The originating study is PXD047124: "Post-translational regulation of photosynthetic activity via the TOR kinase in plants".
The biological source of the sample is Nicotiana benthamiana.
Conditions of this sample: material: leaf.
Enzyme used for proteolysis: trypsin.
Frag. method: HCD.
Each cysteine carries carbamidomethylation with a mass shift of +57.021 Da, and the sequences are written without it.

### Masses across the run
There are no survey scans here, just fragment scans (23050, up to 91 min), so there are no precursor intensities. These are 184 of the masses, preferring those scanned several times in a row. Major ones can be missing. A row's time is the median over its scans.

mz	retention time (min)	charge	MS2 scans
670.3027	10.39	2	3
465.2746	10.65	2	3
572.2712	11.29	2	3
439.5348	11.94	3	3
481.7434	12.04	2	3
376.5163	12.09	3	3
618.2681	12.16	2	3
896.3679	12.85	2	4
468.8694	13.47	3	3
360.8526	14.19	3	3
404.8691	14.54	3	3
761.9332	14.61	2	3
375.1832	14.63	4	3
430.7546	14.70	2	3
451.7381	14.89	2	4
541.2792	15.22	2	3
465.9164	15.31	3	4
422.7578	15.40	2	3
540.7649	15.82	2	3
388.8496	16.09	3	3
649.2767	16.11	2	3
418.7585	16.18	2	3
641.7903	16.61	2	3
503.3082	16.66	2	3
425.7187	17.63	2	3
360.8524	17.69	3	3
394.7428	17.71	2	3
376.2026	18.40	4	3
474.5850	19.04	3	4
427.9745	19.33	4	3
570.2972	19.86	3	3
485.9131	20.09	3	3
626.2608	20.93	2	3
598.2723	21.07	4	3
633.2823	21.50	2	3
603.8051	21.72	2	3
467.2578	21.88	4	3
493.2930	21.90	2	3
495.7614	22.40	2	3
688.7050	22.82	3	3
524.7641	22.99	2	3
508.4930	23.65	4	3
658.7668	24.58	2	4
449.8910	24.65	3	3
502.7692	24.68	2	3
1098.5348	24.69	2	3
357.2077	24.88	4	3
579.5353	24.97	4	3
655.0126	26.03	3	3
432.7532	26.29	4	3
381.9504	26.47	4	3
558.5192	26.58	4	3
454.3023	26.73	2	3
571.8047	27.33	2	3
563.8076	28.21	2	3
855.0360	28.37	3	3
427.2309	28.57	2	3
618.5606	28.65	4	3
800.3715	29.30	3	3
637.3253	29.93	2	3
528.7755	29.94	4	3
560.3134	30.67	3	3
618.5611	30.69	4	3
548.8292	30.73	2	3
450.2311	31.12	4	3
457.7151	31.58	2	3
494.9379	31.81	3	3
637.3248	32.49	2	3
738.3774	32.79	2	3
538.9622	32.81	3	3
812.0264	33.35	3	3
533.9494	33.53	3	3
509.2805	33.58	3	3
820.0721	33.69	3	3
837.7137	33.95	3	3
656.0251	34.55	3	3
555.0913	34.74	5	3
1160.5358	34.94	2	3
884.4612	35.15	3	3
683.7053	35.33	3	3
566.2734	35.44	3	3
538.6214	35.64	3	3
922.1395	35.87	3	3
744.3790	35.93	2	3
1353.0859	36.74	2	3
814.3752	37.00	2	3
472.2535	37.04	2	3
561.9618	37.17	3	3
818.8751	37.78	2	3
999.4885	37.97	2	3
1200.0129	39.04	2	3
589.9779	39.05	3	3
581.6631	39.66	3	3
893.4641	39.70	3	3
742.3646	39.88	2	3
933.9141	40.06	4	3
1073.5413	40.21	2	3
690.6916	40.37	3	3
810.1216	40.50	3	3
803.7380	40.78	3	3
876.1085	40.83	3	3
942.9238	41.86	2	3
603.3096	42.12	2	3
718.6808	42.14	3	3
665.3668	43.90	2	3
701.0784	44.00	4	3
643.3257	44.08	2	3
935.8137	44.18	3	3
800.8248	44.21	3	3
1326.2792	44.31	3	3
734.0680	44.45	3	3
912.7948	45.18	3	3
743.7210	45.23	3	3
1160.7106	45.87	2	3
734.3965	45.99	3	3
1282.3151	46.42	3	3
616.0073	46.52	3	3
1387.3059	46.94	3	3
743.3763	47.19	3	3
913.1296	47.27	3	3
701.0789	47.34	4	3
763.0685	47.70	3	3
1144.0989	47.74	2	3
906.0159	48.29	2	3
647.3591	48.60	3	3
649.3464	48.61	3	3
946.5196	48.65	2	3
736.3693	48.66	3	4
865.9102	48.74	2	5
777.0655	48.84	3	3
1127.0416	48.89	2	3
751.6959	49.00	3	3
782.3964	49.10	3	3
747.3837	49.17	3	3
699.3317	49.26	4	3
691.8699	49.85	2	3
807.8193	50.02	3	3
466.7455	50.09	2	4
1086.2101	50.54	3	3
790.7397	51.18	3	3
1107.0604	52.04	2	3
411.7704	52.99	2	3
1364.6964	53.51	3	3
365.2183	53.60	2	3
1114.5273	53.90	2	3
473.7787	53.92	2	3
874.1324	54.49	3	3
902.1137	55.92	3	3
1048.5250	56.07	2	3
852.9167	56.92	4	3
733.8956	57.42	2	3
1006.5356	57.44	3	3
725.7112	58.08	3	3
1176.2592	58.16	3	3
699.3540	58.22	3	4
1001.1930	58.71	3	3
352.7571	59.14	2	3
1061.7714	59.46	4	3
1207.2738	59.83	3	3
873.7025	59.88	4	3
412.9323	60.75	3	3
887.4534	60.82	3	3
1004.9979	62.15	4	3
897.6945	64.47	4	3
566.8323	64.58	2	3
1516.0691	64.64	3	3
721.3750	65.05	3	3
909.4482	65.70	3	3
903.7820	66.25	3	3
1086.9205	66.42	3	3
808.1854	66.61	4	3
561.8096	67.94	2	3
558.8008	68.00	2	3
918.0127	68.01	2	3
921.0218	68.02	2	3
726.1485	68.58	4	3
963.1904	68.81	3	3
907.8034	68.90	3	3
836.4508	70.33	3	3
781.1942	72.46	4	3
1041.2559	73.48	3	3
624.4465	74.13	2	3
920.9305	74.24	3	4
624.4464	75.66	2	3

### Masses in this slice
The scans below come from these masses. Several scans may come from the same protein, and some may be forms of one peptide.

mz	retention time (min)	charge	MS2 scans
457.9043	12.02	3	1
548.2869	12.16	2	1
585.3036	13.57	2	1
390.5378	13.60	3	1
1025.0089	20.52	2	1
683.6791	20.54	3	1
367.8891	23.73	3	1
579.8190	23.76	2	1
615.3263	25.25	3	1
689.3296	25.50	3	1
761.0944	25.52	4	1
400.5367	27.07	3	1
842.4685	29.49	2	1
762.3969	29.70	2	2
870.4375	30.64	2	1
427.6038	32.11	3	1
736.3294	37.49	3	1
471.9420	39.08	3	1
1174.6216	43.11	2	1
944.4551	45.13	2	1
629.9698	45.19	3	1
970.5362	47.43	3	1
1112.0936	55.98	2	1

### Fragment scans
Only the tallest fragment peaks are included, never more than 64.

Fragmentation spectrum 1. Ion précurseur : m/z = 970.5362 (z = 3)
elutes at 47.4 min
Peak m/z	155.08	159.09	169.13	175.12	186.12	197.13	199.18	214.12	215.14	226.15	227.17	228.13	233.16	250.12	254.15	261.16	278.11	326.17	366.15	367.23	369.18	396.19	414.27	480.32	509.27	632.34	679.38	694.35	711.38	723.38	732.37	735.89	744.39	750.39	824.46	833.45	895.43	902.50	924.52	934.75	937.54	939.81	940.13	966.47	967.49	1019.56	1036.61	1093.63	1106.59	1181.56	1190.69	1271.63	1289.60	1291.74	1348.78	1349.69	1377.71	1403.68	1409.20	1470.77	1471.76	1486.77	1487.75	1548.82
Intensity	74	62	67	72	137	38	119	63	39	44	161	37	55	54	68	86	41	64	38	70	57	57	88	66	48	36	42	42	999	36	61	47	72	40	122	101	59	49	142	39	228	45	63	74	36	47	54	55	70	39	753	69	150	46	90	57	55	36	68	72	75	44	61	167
Interpretation: (ac)-AAQTLQLRPLGNTGLNLSSVGFGASPLGK
P(correct): 0.60
Fragment ions:
414.27 → y4+
833.45 → y9+
1019.56 → y11+
1106.59 → y12+
924.52 → b8+
902.50 → b17++
186.12 → y2-H2O+
1486.77 → y16-NH3+
396.19 → b4-H2O+
509.27 → b5-H2O+

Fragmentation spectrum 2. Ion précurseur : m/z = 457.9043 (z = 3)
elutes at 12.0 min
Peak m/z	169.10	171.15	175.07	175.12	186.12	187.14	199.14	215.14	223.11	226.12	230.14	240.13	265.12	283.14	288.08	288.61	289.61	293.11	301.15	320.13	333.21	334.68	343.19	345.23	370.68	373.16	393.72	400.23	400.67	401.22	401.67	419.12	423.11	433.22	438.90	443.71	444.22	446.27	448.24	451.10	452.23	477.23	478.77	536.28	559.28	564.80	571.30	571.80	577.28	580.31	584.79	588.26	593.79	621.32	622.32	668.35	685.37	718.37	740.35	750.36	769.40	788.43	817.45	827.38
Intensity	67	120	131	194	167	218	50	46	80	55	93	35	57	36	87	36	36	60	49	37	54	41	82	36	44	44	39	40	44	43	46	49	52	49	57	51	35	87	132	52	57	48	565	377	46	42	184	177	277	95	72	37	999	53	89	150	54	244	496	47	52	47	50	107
Interpretation: GKDDGLTPEQRR
P(correct): 0.99
Fragment ions:
175.12 → y1+
230.14 → y3++
685.37 → y5+
343.19 → y5++
393.72 → y6++
478.77 → y8++
536.28 → y9++
593.79 → y10++
438.90 → y11+++
186.12 → b2+
301.15 → b3+
571.30 → y4-NH3+
668.35 → y5-NH3+
334.68 → y5-NH3++
769.40 → y6-NH3+
584.79 → y10-H2O++
169.10 → b2-NH3+
283.14 → b3-H2O+
452.23 → parent-NH3+++
187.14 → internal LT-CO
215.14 → internal LT
288.08 → internal DDG

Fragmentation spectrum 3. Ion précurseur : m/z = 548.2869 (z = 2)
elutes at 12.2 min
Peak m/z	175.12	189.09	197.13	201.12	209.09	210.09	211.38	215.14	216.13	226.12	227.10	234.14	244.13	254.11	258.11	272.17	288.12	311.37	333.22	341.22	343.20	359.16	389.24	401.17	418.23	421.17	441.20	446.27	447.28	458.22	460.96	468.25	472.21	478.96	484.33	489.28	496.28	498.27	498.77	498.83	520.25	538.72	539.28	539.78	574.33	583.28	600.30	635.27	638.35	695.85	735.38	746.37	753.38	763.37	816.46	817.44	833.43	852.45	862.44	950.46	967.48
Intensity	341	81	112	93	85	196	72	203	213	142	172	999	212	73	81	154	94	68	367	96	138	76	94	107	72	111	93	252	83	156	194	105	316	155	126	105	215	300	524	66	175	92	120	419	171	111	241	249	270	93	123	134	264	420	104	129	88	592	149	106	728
Interpretation: KDVDAAYVSK
P(correct): 0.99
Fragment ions:
234.14 → y2+
333.22 → y3+
496.28 → y4+
638.35 → y6+
753.38 → y7+
852.45 → y8+
967.48 → y9+
244.13 → b2+
343.20 → b3+
458.22 → b4+
600.30 → b6+
763.37 → b7+
862.44 → b8+
735.38 → y7-H2O+
950.46 → y9-NH3+
226.12 → b2-H2O+
227.10 → b2-NH3+
441.20 → b4-NH3+
583.28 → b6-NH3+
216.13 → a2+
539.28 → parent-H2O++
539.78 → parent-NH3++
258.11 → internal DAA
401.17 → internal DVDA
421.17 → internal DAAY

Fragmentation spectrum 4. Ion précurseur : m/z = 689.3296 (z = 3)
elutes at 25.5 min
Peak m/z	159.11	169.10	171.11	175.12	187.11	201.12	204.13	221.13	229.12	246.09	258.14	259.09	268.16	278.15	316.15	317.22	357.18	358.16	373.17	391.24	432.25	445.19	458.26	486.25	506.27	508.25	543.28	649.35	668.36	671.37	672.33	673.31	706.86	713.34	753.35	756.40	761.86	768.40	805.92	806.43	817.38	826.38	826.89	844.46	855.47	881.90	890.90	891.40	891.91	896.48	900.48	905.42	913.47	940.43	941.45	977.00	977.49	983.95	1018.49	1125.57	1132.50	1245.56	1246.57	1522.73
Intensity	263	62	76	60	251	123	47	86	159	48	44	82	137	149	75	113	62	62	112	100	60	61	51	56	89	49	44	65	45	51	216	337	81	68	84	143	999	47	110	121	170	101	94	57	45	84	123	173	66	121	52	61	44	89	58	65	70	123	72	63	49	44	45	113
Interpretation: VSVEEPGNENDKYVDIMK
P(correct): 0.65
Could also be: VSVEEPGNENDKYVDLMK (0.30)
Mass alone cannot separate the I and L versions.
Fragment ions, assuming the first:
278.15 → y2+
391.24 → y3+
506.27 → y4+
768.40 → y6+
896.48 → y7+
1125.57 → y9+
713.34 → y12++
1522.73 → y13+
761.86 → y13++
826.38 → y14++
890.90 → y15++
940.43 → y16++
983.95 → y17++
187.11 → b2+
753.35 → y13-NH3++
817.38 → y14-H2O++
881.90 → y15-H2O++
169.10 → b2-H2O+
268.16 → b3-H2O+
159.11 → a2+
201.12 → internal VE-CO
229.12 → internal VE
259.09 → internal EE
316.15 → internal SVE
358.16 → internal VEE
445.19 → internal SVEE
891.40 → y15++ isotope

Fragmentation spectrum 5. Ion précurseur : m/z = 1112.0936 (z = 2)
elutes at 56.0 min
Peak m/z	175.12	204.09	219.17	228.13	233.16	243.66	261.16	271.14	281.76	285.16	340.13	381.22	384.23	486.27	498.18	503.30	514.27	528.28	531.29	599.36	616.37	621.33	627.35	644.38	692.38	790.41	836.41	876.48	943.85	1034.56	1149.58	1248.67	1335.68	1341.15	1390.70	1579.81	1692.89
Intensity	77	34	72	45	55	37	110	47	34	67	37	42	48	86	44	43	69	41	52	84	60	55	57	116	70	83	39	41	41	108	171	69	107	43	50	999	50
Interpretation: LFVGNLPFSVDSAALAGLFER
P(correct): 0.99
Fragment ions:
175.12 → y1+
621.33 → y5+
692.38 → y6+
876.48 → y8+
1034.56 → y10+
1149.58 → y11+
1248.67 → y12+
1335.68 → y13+
1579.81 → y15+
790.41 → y15++
1692.89 → y16+
261.16 → b2+
531.29 → b5+
644.38 → b6+
514.27 → b5-NH3+
627.35 → b6-NH3+
233.16 → a2+
503.30 → a5+
228.13 → internal NL
271.14 → internal VGN
285.16 → internal GNL
384.23 → internal VGNL

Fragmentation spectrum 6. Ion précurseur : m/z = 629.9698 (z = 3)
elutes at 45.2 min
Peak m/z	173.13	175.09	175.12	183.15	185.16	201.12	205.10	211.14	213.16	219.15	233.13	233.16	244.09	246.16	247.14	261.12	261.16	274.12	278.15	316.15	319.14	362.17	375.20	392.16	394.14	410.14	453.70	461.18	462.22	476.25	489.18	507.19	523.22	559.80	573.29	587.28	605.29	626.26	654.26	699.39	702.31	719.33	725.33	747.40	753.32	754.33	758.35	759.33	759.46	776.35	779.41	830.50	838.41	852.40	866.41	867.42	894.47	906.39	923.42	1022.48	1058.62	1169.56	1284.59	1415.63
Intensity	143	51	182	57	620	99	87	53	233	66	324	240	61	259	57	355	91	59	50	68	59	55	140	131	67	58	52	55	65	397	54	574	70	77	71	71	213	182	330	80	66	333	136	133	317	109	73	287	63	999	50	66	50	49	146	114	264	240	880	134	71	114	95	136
Interpretation: VLPYMDFVFGNETEAR
P(correct): 0.99
Fragment ions:
175.12 → y1+
246.16 → y2+
375.20 → y3+
476.25 → y4+
605.29 → y5+
776.35 → y7+
923.42 → y8+
462.22 → y8++
1022.48 → y9+
1284.59 → y11+
1415.63 → y12+
213.16 → b2+
719.33 → b6+
866.41 → b7+
1169.56 → b10+
587.28 → y5-H2O+
702.31 → y6-NH3+
758.35 → y7-H2O+
759.33 → y7-NH3+
906.39 → y8-NH3+
453.70 → y8-NH3++
185.16 → a2+
183.15 → internal LP-CO
205.10 → internal FG
211.14 → internal LP
219.15 → internal FV-CO
233.13 → internal PY-CO
244.09 → internal NE
247.14 → internal FV
261.12 → internal PY
319.14 → internal FGN
362.17 → internal DFV
392.16 → internal PYM
394.14 → internal MDF
410.14 → internal YMD
507.19 → internal PYMD
654.26 → internal PYMDF

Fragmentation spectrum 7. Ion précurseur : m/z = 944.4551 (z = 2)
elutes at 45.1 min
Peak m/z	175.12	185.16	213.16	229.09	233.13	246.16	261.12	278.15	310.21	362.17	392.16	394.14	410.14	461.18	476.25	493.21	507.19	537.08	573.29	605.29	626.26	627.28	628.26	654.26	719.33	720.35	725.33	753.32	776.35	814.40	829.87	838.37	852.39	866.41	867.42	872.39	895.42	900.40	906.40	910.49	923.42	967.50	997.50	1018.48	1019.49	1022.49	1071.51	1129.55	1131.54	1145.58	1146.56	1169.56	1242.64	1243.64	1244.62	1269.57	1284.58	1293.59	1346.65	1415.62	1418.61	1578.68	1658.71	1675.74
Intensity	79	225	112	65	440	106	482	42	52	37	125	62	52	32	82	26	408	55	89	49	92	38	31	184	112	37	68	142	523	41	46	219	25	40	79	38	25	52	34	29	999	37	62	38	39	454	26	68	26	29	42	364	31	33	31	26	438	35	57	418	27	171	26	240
Same neutral mass as scan 6, at another charge and at about the same time. The peaks in common include that scan's y2+, y4+, y5+, y7+, y8+, y9+, y11+ and y12+.
Interpretation: VLPYMDFVFGNETEAR
P(correct): 0.99
Fragment ions:
175.12 → y1+
246.16 → y2+
476.25 → y4+
605.29 → y5+
776.35 → y7+
923.42 → y8+
1022.49 → y9+
1284.58 → y11+
1415.62 → y12+
1578.68 → y13+
1675.74 → y14+
838.37 → y14++
213.16 → b2+
310.21 → b3+
866.41 → b7+
1169.56 → b10+
906.40 → y8-NH3+
1658.71 → y14-NH3+
185.16 → a2+
233.13 → internal PY-CO
261.12 → internal PY
362.17 → internal DFV
392.16 → internal PYM
394.14 → internal MDF
410.14 → internal YMD
507.19 → internal PYMD
654.26 → internal PYMDF
753.32 → internal PYMDFV

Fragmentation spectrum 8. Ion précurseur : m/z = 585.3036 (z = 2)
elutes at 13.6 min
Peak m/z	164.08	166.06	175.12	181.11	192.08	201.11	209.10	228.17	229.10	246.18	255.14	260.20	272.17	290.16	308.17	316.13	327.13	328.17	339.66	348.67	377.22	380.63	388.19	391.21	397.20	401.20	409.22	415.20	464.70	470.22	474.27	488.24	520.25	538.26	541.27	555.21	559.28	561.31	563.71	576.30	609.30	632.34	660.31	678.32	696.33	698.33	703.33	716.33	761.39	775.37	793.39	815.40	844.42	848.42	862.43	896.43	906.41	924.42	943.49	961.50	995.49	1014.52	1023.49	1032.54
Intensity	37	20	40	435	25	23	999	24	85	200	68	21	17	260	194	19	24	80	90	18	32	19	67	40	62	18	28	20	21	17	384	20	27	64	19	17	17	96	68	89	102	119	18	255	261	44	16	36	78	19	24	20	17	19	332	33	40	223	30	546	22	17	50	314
Interpretation: KM(ox)VVSASEFR
P(correct): 0.60
Could also be: KM(ox)VVSAESFR (0.30)
The order of two neighbouring residues is in doubt.
Fragment ions, assuming the first:
175.12 → y1+
538.26 → y4+
609.30 → y5+
696.33 → y6+
348.67 → y6++
474.27 → b4+
561.31 → b5+
632.34 → b6+
848.42 → b8+
995.49 → b9+
520.25 → y4-H2O+
678.32 → y6-H2O+
339.66 → y6-H2O++
1023.49 → y9-H2O+
576.30 → parent-H2O++

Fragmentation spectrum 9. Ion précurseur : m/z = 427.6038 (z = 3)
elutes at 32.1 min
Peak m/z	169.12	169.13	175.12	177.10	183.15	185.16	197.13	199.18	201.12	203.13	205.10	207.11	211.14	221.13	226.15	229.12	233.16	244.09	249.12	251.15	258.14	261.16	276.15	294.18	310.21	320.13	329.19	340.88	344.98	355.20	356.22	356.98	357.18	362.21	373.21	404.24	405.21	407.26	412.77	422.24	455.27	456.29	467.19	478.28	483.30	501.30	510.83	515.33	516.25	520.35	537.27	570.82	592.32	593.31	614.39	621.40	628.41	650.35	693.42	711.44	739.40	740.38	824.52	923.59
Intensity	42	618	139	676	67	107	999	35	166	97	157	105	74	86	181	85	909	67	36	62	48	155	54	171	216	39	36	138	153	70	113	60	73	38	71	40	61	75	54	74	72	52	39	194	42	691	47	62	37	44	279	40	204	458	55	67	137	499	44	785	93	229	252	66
Interpretation: LFPVIPLPKEK
P(correct): 0.99
Fragment ions:
276.15 → y2+
501.30 → y4+
251.15 → y4++
614.39 → y5+
711.44 → y6+
356.22 → y6++
824.52 → y7+
412.77 → y7++
923.59 → y8+
510.83 → y9++
340.88 → y9+++
261.16 → b2+
258.14 → y2-H2O+
693.42 → y6-H2O+
233.16 → a2+
310.21 → internal PVI
355.20 → internal PKE
407.26 → internal PVIP
520.35 → internal PVIPL

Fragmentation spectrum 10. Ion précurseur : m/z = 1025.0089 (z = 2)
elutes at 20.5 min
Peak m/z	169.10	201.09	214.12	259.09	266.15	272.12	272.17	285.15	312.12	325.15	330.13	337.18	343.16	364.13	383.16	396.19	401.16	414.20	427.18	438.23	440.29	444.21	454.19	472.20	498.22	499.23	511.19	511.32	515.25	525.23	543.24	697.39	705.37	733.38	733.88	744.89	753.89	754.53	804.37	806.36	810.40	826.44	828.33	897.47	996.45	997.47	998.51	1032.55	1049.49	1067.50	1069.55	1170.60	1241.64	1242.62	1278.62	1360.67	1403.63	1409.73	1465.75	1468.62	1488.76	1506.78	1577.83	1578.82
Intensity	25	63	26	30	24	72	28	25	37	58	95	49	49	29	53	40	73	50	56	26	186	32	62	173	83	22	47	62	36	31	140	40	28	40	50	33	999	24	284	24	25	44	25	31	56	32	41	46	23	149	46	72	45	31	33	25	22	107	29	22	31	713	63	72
Interpretation: AAEEAAPPAAAATAEPAEAP(ox)VK
P(correct): 0.20
Could also be: AAEEAAPPAAAATAEP(ox)AEAPVK (0.15)
The site of the modification is ambiguous.
Fragment ions, assuming the first:
1170.60 → y12+
1241.64 → y13+
1409.73 → y15+
705.37 → y15++
1506.78 → y16+
753.89 → y16++
1577.83 → y17+
272.12 → b3+
401.16 → b4+
472.20 → b5+
543.24 → b6+
1488.76 → y16-H2O+
744.89 → y16-H2O++
383.16 → b4-H2O+
454.19 → b5-H2O+
525.23 → b6-H2O+
444.21 → a5+
515.25 → a6+
169.10 → internal AP
201.09 → internal AE
214.12 → internal AAA
259.09 → internal EE
266.15 → internal APP
285.15 → internal AAAA
312.12 → internal AEE-H2O
330.13 → internal AEE
337.18 → internal AAPP
427.18 → internal EPAE
1578.82 → y17+ isotope

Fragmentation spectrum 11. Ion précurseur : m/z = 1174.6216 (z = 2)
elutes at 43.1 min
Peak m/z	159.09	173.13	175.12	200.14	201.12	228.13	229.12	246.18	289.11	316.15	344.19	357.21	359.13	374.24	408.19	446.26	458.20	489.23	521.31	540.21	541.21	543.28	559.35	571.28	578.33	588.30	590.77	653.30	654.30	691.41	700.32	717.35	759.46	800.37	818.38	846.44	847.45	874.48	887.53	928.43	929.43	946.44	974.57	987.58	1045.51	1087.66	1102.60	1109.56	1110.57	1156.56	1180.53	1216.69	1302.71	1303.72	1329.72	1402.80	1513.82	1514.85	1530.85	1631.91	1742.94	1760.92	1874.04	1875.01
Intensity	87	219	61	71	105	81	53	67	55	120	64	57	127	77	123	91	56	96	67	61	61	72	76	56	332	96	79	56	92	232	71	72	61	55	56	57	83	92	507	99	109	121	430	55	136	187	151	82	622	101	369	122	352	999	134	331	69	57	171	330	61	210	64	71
Interpretation: VSSSNLETQVSELSPVLGFQVK
P(correct): 0.99
Fragment ions:
246.18 → y2+
374.24 → y3+
521.31 → y4+
578.33 → y5+
691.41 → y6+
887.53 → y8+
974.57 → y9+
1087.66 → y10+
1216.69 → y11+
1303.72 → y12+
1402.80 → y13+
1530.85 → y14+
1631.91 → y15+
1760.92 → y16+
1874.04 → y17+
588.30 → b6+
717.35 → b7+
818.38 → b8+
946.44 → b9+
1045.51 → b10+
357.21 → y3-NH3+
1513.82 → y14-NH3+
1742.94 → y16-H2O+
571.28 → b6-NH3+
700.32 → b7-NH3+
800.37 → b8-H2O+
928.43 → b9-H2O+
929.43 → b9-NH3+
173.13 → internal LS-CO
200.14 → internal NL-CO
201.12 → internal LS
228.13 → internal NL
289.11 → internal SSN
316.15 → internal VSE

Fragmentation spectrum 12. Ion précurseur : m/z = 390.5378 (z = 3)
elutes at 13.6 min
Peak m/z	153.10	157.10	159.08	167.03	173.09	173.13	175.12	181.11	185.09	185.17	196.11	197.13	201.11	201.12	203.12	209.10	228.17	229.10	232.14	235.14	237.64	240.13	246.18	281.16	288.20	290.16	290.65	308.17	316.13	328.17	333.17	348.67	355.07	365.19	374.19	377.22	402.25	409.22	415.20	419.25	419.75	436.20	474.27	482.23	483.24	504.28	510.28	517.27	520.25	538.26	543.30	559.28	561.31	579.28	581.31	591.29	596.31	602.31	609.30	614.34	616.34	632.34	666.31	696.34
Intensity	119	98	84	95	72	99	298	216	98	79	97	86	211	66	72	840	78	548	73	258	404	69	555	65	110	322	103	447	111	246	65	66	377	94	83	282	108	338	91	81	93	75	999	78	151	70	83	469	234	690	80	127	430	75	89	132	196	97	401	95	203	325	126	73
Interpretation: KM(ox)VVSASEFR
P(correct): 0.85
Fragment ions:
175.12 → y1+
538.26 → y4+
609.30 → y5+
348.67 → y6++
474.27 → b4+
237.64 → b4++
561.31 → b5+
281.16 → b5++
632.34 → b6+
520.25 → y4-H2O+
591.29 → y5-H2O+
543.30 → b5-H2O+
614.34 → b6-H2O+

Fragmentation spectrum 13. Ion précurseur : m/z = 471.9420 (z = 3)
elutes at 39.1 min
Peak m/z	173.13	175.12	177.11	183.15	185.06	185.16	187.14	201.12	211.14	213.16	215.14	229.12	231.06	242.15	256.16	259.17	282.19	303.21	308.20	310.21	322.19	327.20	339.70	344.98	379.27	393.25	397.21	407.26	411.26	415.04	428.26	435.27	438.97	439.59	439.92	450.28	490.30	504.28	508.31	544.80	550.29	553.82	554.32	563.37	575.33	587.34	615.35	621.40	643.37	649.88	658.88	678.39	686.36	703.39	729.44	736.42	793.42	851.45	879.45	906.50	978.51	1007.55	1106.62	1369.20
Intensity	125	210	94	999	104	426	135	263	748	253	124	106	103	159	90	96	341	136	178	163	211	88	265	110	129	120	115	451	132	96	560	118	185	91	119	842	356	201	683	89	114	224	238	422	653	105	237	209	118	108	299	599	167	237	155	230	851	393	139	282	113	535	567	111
Interpretation: PPIVTLDDLFRK
P(correct): 0.99
Fragment ions:
303.21 → y2+
450.28 → y3+
563.37 → y4+
282.19 → y4++
678.39 → y5+
339.70 → y5++
793.42 → y6+
397.21 → y6++
906.50 → y7+
1007.55 → y8+
504.28 → y8++
1106.62 → y9+
553.82 → y9++
658.88 → y11++
439.59 → y11+++
308.20 → b3+
407.26 → b4+
508.31 → b5+
621.40 → b6+
736.42 → b7+
851.45 → b8+
544.80 → y9-H2O++
649.88 → y11-H2O++
490.30 → b5-H2O+
379.27 → a4+
173.13 → internal VT-CO
183.15 → internal PI-CO
185.16 → internal IV-CO
187.14 → internal TL-CO
201.12 → internal VT
211.14 → internal PI
213.16 → internal IV
215.14 → internal TL
229.12 → internal LD
231.06 → internal DD
310.21 → internal PIV
411.26 → internal PIVT
439.92 → y11+++ isotope
554.32 → y9++ isotope

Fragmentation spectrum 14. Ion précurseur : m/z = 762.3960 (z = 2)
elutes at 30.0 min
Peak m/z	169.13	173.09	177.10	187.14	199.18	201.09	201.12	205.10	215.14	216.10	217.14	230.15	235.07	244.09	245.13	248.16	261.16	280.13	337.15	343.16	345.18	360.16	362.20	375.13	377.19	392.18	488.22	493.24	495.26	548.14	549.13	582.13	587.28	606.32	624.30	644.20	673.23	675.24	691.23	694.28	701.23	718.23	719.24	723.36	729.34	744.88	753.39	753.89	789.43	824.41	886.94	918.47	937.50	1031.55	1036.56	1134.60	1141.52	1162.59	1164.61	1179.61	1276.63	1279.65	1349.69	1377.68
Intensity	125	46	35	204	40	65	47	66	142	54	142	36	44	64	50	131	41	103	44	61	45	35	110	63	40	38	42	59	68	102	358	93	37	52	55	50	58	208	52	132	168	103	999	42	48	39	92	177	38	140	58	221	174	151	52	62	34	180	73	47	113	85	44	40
Interpretation: LMDQVITVEYANK
P(correct): 0.99
Fragment ions:
261.16 → y2+
495.26 → y4+
624.30 → y5+
723.36 → y6+
824.41 → y7+
937.50 → y8+
1036.56 → y9+
1164.61 → y10+
1279.65 → y11+
245.13 → b2+
360.16 → b3+
488.22 → b4+
587.28 → b5+
1377.68 → b12+
217.14 → a2+
753.39 → parent-H2O++
753.89 → parent-NH3++
343.16 → internal DQV
375.13 → internal MDQ

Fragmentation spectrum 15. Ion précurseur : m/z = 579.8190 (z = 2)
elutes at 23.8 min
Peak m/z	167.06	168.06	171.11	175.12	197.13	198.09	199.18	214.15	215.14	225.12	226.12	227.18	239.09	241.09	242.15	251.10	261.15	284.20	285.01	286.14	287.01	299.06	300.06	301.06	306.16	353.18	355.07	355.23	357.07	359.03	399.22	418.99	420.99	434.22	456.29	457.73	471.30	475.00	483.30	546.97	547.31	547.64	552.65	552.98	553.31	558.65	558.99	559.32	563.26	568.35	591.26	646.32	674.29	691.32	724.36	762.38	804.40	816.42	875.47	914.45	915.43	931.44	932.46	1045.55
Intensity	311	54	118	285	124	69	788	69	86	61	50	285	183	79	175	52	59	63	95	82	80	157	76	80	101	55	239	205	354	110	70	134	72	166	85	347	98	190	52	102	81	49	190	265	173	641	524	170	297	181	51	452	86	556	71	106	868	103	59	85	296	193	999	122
Interpretation: no confident match

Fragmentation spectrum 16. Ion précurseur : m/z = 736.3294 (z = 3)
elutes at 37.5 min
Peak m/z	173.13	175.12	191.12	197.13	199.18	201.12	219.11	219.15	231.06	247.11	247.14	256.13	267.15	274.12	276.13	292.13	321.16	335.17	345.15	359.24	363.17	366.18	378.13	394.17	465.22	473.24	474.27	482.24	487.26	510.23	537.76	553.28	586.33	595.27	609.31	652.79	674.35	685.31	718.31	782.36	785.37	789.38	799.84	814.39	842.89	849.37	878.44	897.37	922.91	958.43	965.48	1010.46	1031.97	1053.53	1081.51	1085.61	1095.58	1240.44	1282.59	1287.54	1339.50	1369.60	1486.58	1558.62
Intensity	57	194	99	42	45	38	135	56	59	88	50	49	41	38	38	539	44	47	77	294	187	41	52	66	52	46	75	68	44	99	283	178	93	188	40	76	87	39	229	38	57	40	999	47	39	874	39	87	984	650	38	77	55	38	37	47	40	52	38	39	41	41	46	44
Interpretation: SGFAFVYMDDERDAEDAIR
P(correct): 0.99
Fragment ions:
175.12 → y1+
359.24 → y3+
474.27 → y4+
674.35 → y6+
473.24 → y8++
537.76 → y9++
595.27 → y10++
652.79 → y11++
718.31 → y12++
799.84 → y13++
849.37 → y14++
922.91 → y15++
958.43 → y16++
1031.97 → y17++
292.13 → b3+
363.17 → b4+
510.23 → b5+
1287.54 → y11-NH3+
274.12 → b3-H2O+
345.15 → b4-H2O+
335.17 → a4+
482.24 → a5+
191.12 → internal FA-CO
219.11 → internal FA
219.15 → internal FV-CO
231.06 → internal DD
247.14 → internal FV
276.13 → internal GFA
366.18 → internal FAF

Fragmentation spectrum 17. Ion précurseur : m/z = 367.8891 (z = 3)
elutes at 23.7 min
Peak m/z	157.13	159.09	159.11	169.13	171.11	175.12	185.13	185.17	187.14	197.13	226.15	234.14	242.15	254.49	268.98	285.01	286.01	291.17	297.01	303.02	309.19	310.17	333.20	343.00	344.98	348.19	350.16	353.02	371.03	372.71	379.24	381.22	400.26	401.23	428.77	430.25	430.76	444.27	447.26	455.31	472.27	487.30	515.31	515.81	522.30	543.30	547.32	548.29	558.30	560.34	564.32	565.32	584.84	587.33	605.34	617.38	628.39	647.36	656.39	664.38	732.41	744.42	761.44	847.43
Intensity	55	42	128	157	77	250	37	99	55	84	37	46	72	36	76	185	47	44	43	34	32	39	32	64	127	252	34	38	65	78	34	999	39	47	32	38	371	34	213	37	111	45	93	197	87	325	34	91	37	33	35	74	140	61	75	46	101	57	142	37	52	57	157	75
Interpretation: AGIVPVAYRR
P(correct): 0.90
Fragment ions:
175.12 → y1+
565.32 → y4+
664.38 → y5+
761.44 → y6+
381.22 → y6++
430.76 → y7++
487.30 → y8++
515.81 → y9++
242.15 → b3+
548.29 → y4-NH3+
647.36 → y5-NH3+
744.42 → y6-NH3+
372.71 → y6-NH3++
587.33 → internal PVAYR
Probably mixed in: RPFAAIVGGSK [z=3] - y2+ 234.14, y3+ 291.17, y4+ 348.19, b3+ 401.23, y5+ 447.26, b4+ 472.27, b5+ 543.30, y6+ 560.34, b6+ 656.39

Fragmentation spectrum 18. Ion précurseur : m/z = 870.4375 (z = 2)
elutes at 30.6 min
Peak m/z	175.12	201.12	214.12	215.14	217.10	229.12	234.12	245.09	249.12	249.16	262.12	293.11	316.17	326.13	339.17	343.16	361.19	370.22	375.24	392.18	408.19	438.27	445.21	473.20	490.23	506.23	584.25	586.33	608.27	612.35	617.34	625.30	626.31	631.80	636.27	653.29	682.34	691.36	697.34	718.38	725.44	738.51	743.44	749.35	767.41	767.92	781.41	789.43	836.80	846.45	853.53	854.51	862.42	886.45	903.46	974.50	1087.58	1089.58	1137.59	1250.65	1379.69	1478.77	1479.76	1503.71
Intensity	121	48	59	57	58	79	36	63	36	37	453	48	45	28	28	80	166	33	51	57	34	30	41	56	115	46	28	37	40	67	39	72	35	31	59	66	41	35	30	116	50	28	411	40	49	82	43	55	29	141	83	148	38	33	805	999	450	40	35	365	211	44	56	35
Interpretation: FNVEYIAGGATQNSIR
P(correct): 0.99
Fragment ions:
175.12 → y1+
375.24 → y3+
617.34 → y5+
718.38 → y6+
789.43 → y7+
846.45 → y8+
903.46 → y9+
974.50 → y10+
1087.58 → y11+
1250.65 → y12+
1379.69 → y13+
1478.77 → y14+
262.12 → b2+
361.19 → b3+
490.23 → b4+
653.29 → b5+
245.09 → b2-NH3+
473.20 → b4-NH3+
749.35 → b6-NH3+
234.12 → a2+
625.30 → a5+
201.12 → internal SI
214.12 → internal NV
229.12 → internal VE
293.11 → internal EY
343.16 → internal NVE
392.18 → internal VEY
506.23 → internal NVEY
1479.76 → y14+ isotope

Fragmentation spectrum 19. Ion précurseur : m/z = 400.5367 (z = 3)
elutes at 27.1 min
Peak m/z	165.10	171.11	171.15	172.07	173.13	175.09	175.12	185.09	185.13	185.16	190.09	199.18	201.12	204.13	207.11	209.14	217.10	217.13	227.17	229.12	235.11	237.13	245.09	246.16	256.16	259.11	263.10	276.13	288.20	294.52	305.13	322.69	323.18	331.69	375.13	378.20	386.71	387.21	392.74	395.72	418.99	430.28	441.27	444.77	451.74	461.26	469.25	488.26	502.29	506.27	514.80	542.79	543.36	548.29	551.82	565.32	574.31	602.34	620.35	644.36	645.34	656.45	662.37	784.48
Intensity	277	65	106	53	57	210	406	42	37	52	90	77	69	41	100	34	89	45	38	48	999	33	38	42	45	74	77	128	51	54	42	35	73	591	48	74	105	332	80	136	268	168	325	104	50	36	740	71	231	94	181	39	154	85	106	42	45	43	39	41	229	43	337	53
Interpretation: DFFQPSFRR
P(correct): 0.99
Fragment ions:
175.12 → y1+
565.32 → y4+
662.37 → y5+
331.69 → y5++
395.72 → y6++
469.25 → y7++
542.79 → y8++
263.10 → b2+
461.26 → y3-NH3+
548.29 → y4-NH3+
644.36 → y5-H2O+
645.34 → y5-NH3+
322.69 → y5-H2O++
323.18 → y5-NH3++
386.71 → y6-H2O++
387.21 → y6-NH3++
245.09 → b2-H2O+
235.11 → a2+
185.09 → internal PS
276.13 → internal FQ
488.26 → internal PSFR

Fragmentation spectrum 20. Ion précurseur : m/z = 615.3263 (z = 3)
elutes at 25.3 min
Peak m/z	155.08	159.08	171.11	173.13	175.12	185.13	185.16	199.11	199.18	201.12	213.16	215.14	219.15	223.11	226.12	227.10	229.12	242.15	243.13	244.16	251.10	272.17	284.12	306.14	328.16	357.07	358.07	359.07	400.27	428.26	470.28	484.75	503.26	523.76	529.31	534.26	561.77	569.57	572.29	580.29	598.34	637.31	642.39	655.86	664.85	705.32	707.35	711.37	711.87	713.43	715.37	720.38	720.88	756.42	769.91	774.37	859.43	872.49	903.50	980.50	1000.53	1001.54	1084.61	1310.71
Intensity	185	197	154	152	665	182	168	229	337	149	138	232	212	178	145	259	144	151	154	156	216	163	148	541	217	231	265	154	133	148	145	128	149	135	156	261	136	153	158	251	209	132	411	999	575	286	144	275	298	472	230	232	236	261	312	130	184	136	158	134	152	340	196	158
Interpretation: TGFVEPESGNLAIERPK
P(correct): 0.90
Fragment ions:
244.16 → y2+
400.27 → y3+
529.31 → y4+
642.39 → y5+
713.43 → y6+
1084.61 → y10+
1310.71 → y12+
655.86 → y12++
720.38 → y13++
769.91 → y14++
159.08 → b2+
306.14 → b3+
711.37 → y13-H2O++
711.87 → y13-H2O++ isotope
720.88 → y13++ isotope

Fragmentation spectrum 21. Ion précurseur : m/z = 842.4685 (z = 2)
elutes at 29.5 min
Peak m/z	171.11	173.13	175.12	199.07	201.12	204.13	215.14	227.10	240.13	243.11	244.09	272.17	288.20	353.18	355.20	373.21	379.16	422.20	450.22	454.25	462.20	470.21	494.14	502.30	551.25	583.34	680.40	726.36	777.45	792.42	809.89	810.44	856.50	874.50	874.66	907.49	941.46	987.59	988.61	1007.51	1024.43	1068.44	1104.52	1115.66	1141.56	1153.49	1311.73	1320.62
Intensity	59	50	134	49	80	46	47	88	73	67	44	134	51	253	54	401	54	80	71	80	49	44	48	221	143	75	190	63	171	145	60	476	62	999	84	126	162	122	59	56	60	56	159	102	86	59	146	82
Interpretation: (pyro)-QLQSEKLPPPPLPEK
P(correct): 0.99
Fragment ions:
373.21 → y3+
583.34 → y5+
680.40 → y6+
777.45 → y7+
874.50 → y8+
987.59 → y9+
353.18 → b3+
810.44 → b7+
907.49 → b8+
454.25 → b8++
1311.73 → b12+
355.20 → y3-H2O+
856.50 → y8-H2O+
422.20 → b4-H2O+
551.25 → b5-H2O+
792.42 → b7-H2O+
227.10 → internal PE
502.30 → internal PPPPL

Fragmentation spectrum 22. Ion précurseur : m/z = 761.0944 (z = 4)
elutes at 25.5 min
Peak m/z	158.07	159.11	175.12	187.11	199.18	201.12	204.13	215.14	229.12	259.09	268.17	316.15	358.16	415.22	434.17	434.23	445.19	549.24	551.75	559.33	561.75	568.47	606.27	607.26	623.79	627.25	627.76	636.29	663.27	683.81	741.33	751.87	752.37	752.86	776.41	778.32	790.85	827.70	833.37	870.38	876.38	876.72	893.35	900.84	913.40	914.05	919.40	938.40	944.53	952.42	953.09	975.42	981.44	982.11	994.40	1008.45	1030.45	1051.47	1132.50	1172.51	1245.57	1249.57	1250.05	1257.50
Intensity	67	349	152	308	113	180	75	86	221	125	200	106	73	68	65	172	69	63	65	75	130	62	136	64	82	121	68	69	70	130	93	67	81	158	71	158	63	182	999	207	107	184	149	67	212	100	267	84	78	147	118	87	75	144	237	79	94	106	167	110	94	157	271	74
Interpretation: VSVEEPGNENDKYVDIMKTDGN(deam)GDSAEK
P(correct): 0.50
Could also be: VSVEEPGNENDKYVDLMKTDGN(deam)GDSAEK (0.50)
Mass alone cannot separate the I and L versions.
Fragment ions, assuming the first:
434.23 → y4+
549.24 → y5+
606.27 → y6+
778.32 → y8+
893.35 → y9+
994.40 → y10+
561.75 → y11++
683.81 → y13++
741.33 → y14++
790.85 → y15++
1172.51 → y21++
1249.57 → y23++
833.37 → y23+++
876.38 → y24+++
919.40 → y25+++
952.42 → y26+++
981.44 → y27+++
187.11 → b2+
415.22 → b4+
268.17 → b3-H2O+
159.11 → a2+
201.12 → internal VE-CO
229.12 → internal VE
259.09 → internal EE
316.15 → internal SVE
445.19 → internal SVEE

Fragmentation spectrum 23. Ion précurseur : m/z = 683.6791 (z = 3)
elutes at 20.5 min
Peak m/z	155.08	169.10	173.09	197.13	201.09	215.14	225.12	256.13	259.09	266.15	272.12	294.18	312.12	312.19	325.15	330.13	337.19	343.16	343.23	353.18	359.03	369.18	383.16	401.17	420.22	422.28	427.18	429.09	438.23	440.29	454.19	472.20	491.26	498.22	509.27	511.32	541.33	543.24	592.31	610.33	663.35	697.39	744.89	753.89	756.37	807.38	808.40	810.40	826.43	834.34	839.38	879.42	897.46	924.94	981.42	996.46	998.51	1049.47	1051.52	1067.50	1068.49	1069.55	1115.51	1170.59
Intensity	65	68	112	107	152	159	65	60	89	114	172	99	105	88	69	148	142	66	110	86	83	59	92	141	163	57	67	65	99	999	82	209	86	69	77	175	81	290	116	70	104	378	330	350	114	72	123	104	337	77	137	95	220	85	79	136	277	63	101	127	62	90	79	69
Interpretation: AAEEAAPPAAAATAEP(ox)AEAPVK
P(correct): 0.30
Fragment ions:
343.23 → y3+
1170.59 → y12+
753.89 → y16++
272.12 → b3+
401.17 → b4+
472.20 → b5+
543.24 → b6+
879.42 → b10+
744.89 → y16-H2O++
383.16 → b4-H2O+
454.19 → b5-H2O+
266.15 → internal APP
312.12 → internal AEE-H2O
330.13 → internal AEE
337.19 → internal AAPP
369.18 → internal EAAP

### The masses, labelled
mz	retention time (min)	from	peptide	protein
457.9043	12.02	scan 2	GKDDGLTPEQRR	Small EDRK-rich factor 2-like (A0A1U7WCV1)
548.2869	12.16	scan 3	KDVDAAYVSK	-
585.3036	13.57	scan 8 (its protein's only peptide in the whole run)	KM(ox)VVSASEFR (uncertain)	F-box/kelch-repeat protein SKIP30 isoform X1 (A0A1U7W4V2), if the peptide is right (rests on one peptide)
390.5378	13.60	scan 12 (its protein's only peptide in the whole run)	KM(ox)VVSASEFR	F-box/kelch-repeat protein SKIP30 isoform X1 (A0A1U7W4V2) (rests on one peptide)
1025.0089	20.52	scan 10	AAEEAAPPAAAATAEPAEAP(ox)VK (only a guess)	PSAEA, if the peptide is right
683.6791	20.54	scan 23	AAEEAAPPAAAATAEP(ox)AEAPVK (only a guess)	PSAEA, if the peptide is right
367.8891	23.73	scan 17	AGIVPVAYRR	Expansin (A0A1U7XSW7)
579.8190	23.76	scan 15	not assigned	-
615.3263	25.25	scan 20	TGFVEPESGNLAIERPK	Uncharacterized protein LOC107781268 isoform X1 (A0A1S3YZB6)
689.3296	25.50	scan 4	VSVEEPGNENDKYVDIMK (I or L uncertain)	Uncharacterized protein LOC104222647 (A0A1U7WC08)
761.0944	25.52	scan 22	VSVEEPGNENDKYVDIMKTDGN(deam)GDSAEK (I or L uncertain)	Uncharacterized protein LOC104222647 (A0A1U7WC08)
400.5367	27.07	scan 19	DFFQPSFRR	Uncharacterized protein LOC104222647 (A0A1U7WC08)
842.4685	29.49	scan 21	(pyro)-QLQSEKLPPPPLPEK	Uncharacterized protein LOC104222647 (A0A1U7WC08)
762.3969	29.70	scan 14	LMDQVITVEYANK	Serine/arginine-rich splicing factor RS31-like isoform X1 (A0A1U7VPW1)
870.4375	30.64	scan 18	FNVEYIAGGATQNSIR	Adenosine kinase (A0A1U7X455)
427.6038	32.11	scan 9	LFPVIPLPKEK	Adenosine kinase (A0A1U7X455)
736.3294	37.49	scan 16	SGFAFVYMDDERDAEDAIR	Serine/arginine-rich splicing factor RS31-like isoform X1 (A0A1U7VPW1)
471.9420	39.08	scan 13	PPIVTLDDLFRK	Uncharacterized protein LOC104222647 (A0A1U7WC08)
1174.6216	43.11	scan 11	VSSSNLETQVSELSPVLGFQVK	Uncharacterized protein LOC104222647 (A0A1U7WC08)
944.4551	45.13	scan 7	VLPYMDFVFGNETEAR	Adenosine kinase (A0A1U7X455)
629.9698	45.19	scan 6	VLPYMDFVFGNETEAR	Adenosine kinase (A0A1U7X455)
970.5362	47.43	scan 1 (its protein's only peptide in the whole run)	(ac)-AAQTLQLRPLGNTGLNLSSVGFGASPLGK (uncertain)	L-galactose dehydrogenase (A0A1U7W451), if the peptide is right (rests on one peptide)
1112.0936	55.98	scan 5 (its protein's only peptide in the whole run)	LFVGNLPFSVDSAALAGLFER	29 kDa ribonucleoprotein B, chloroplastic (Q08937) (rests on one peptide)

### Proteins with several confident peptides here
- Scans 4, 11, 13, 19, 21 and 22: 6 peptides of Uncharacterized protein LOC104222647 (LOC104222647, A0A1U7WC08, Nicotiana sylvestris). These scans cover residues 362-383, 446-473, 594-602, 751-765 and 768-779 of its 809 residues.
- Scans 6, 7, 9 and 18: 3 peptides of Adenosine kinase (LOC104230519, A0A1U7X455, Nicotiana sylvestris). These scans cover residues 54-69, 208-223 and 276-286 of its 340 residues.
- Scans 14 and 16: 2 peptides of Serine/arginine-rich splicing factor RS31-like isoform X1 (LOC104215740, A0A1U7VPW1, Nicotiana sylvestris). These scans cover residues 35-53 and 154-166 of its 353 residues.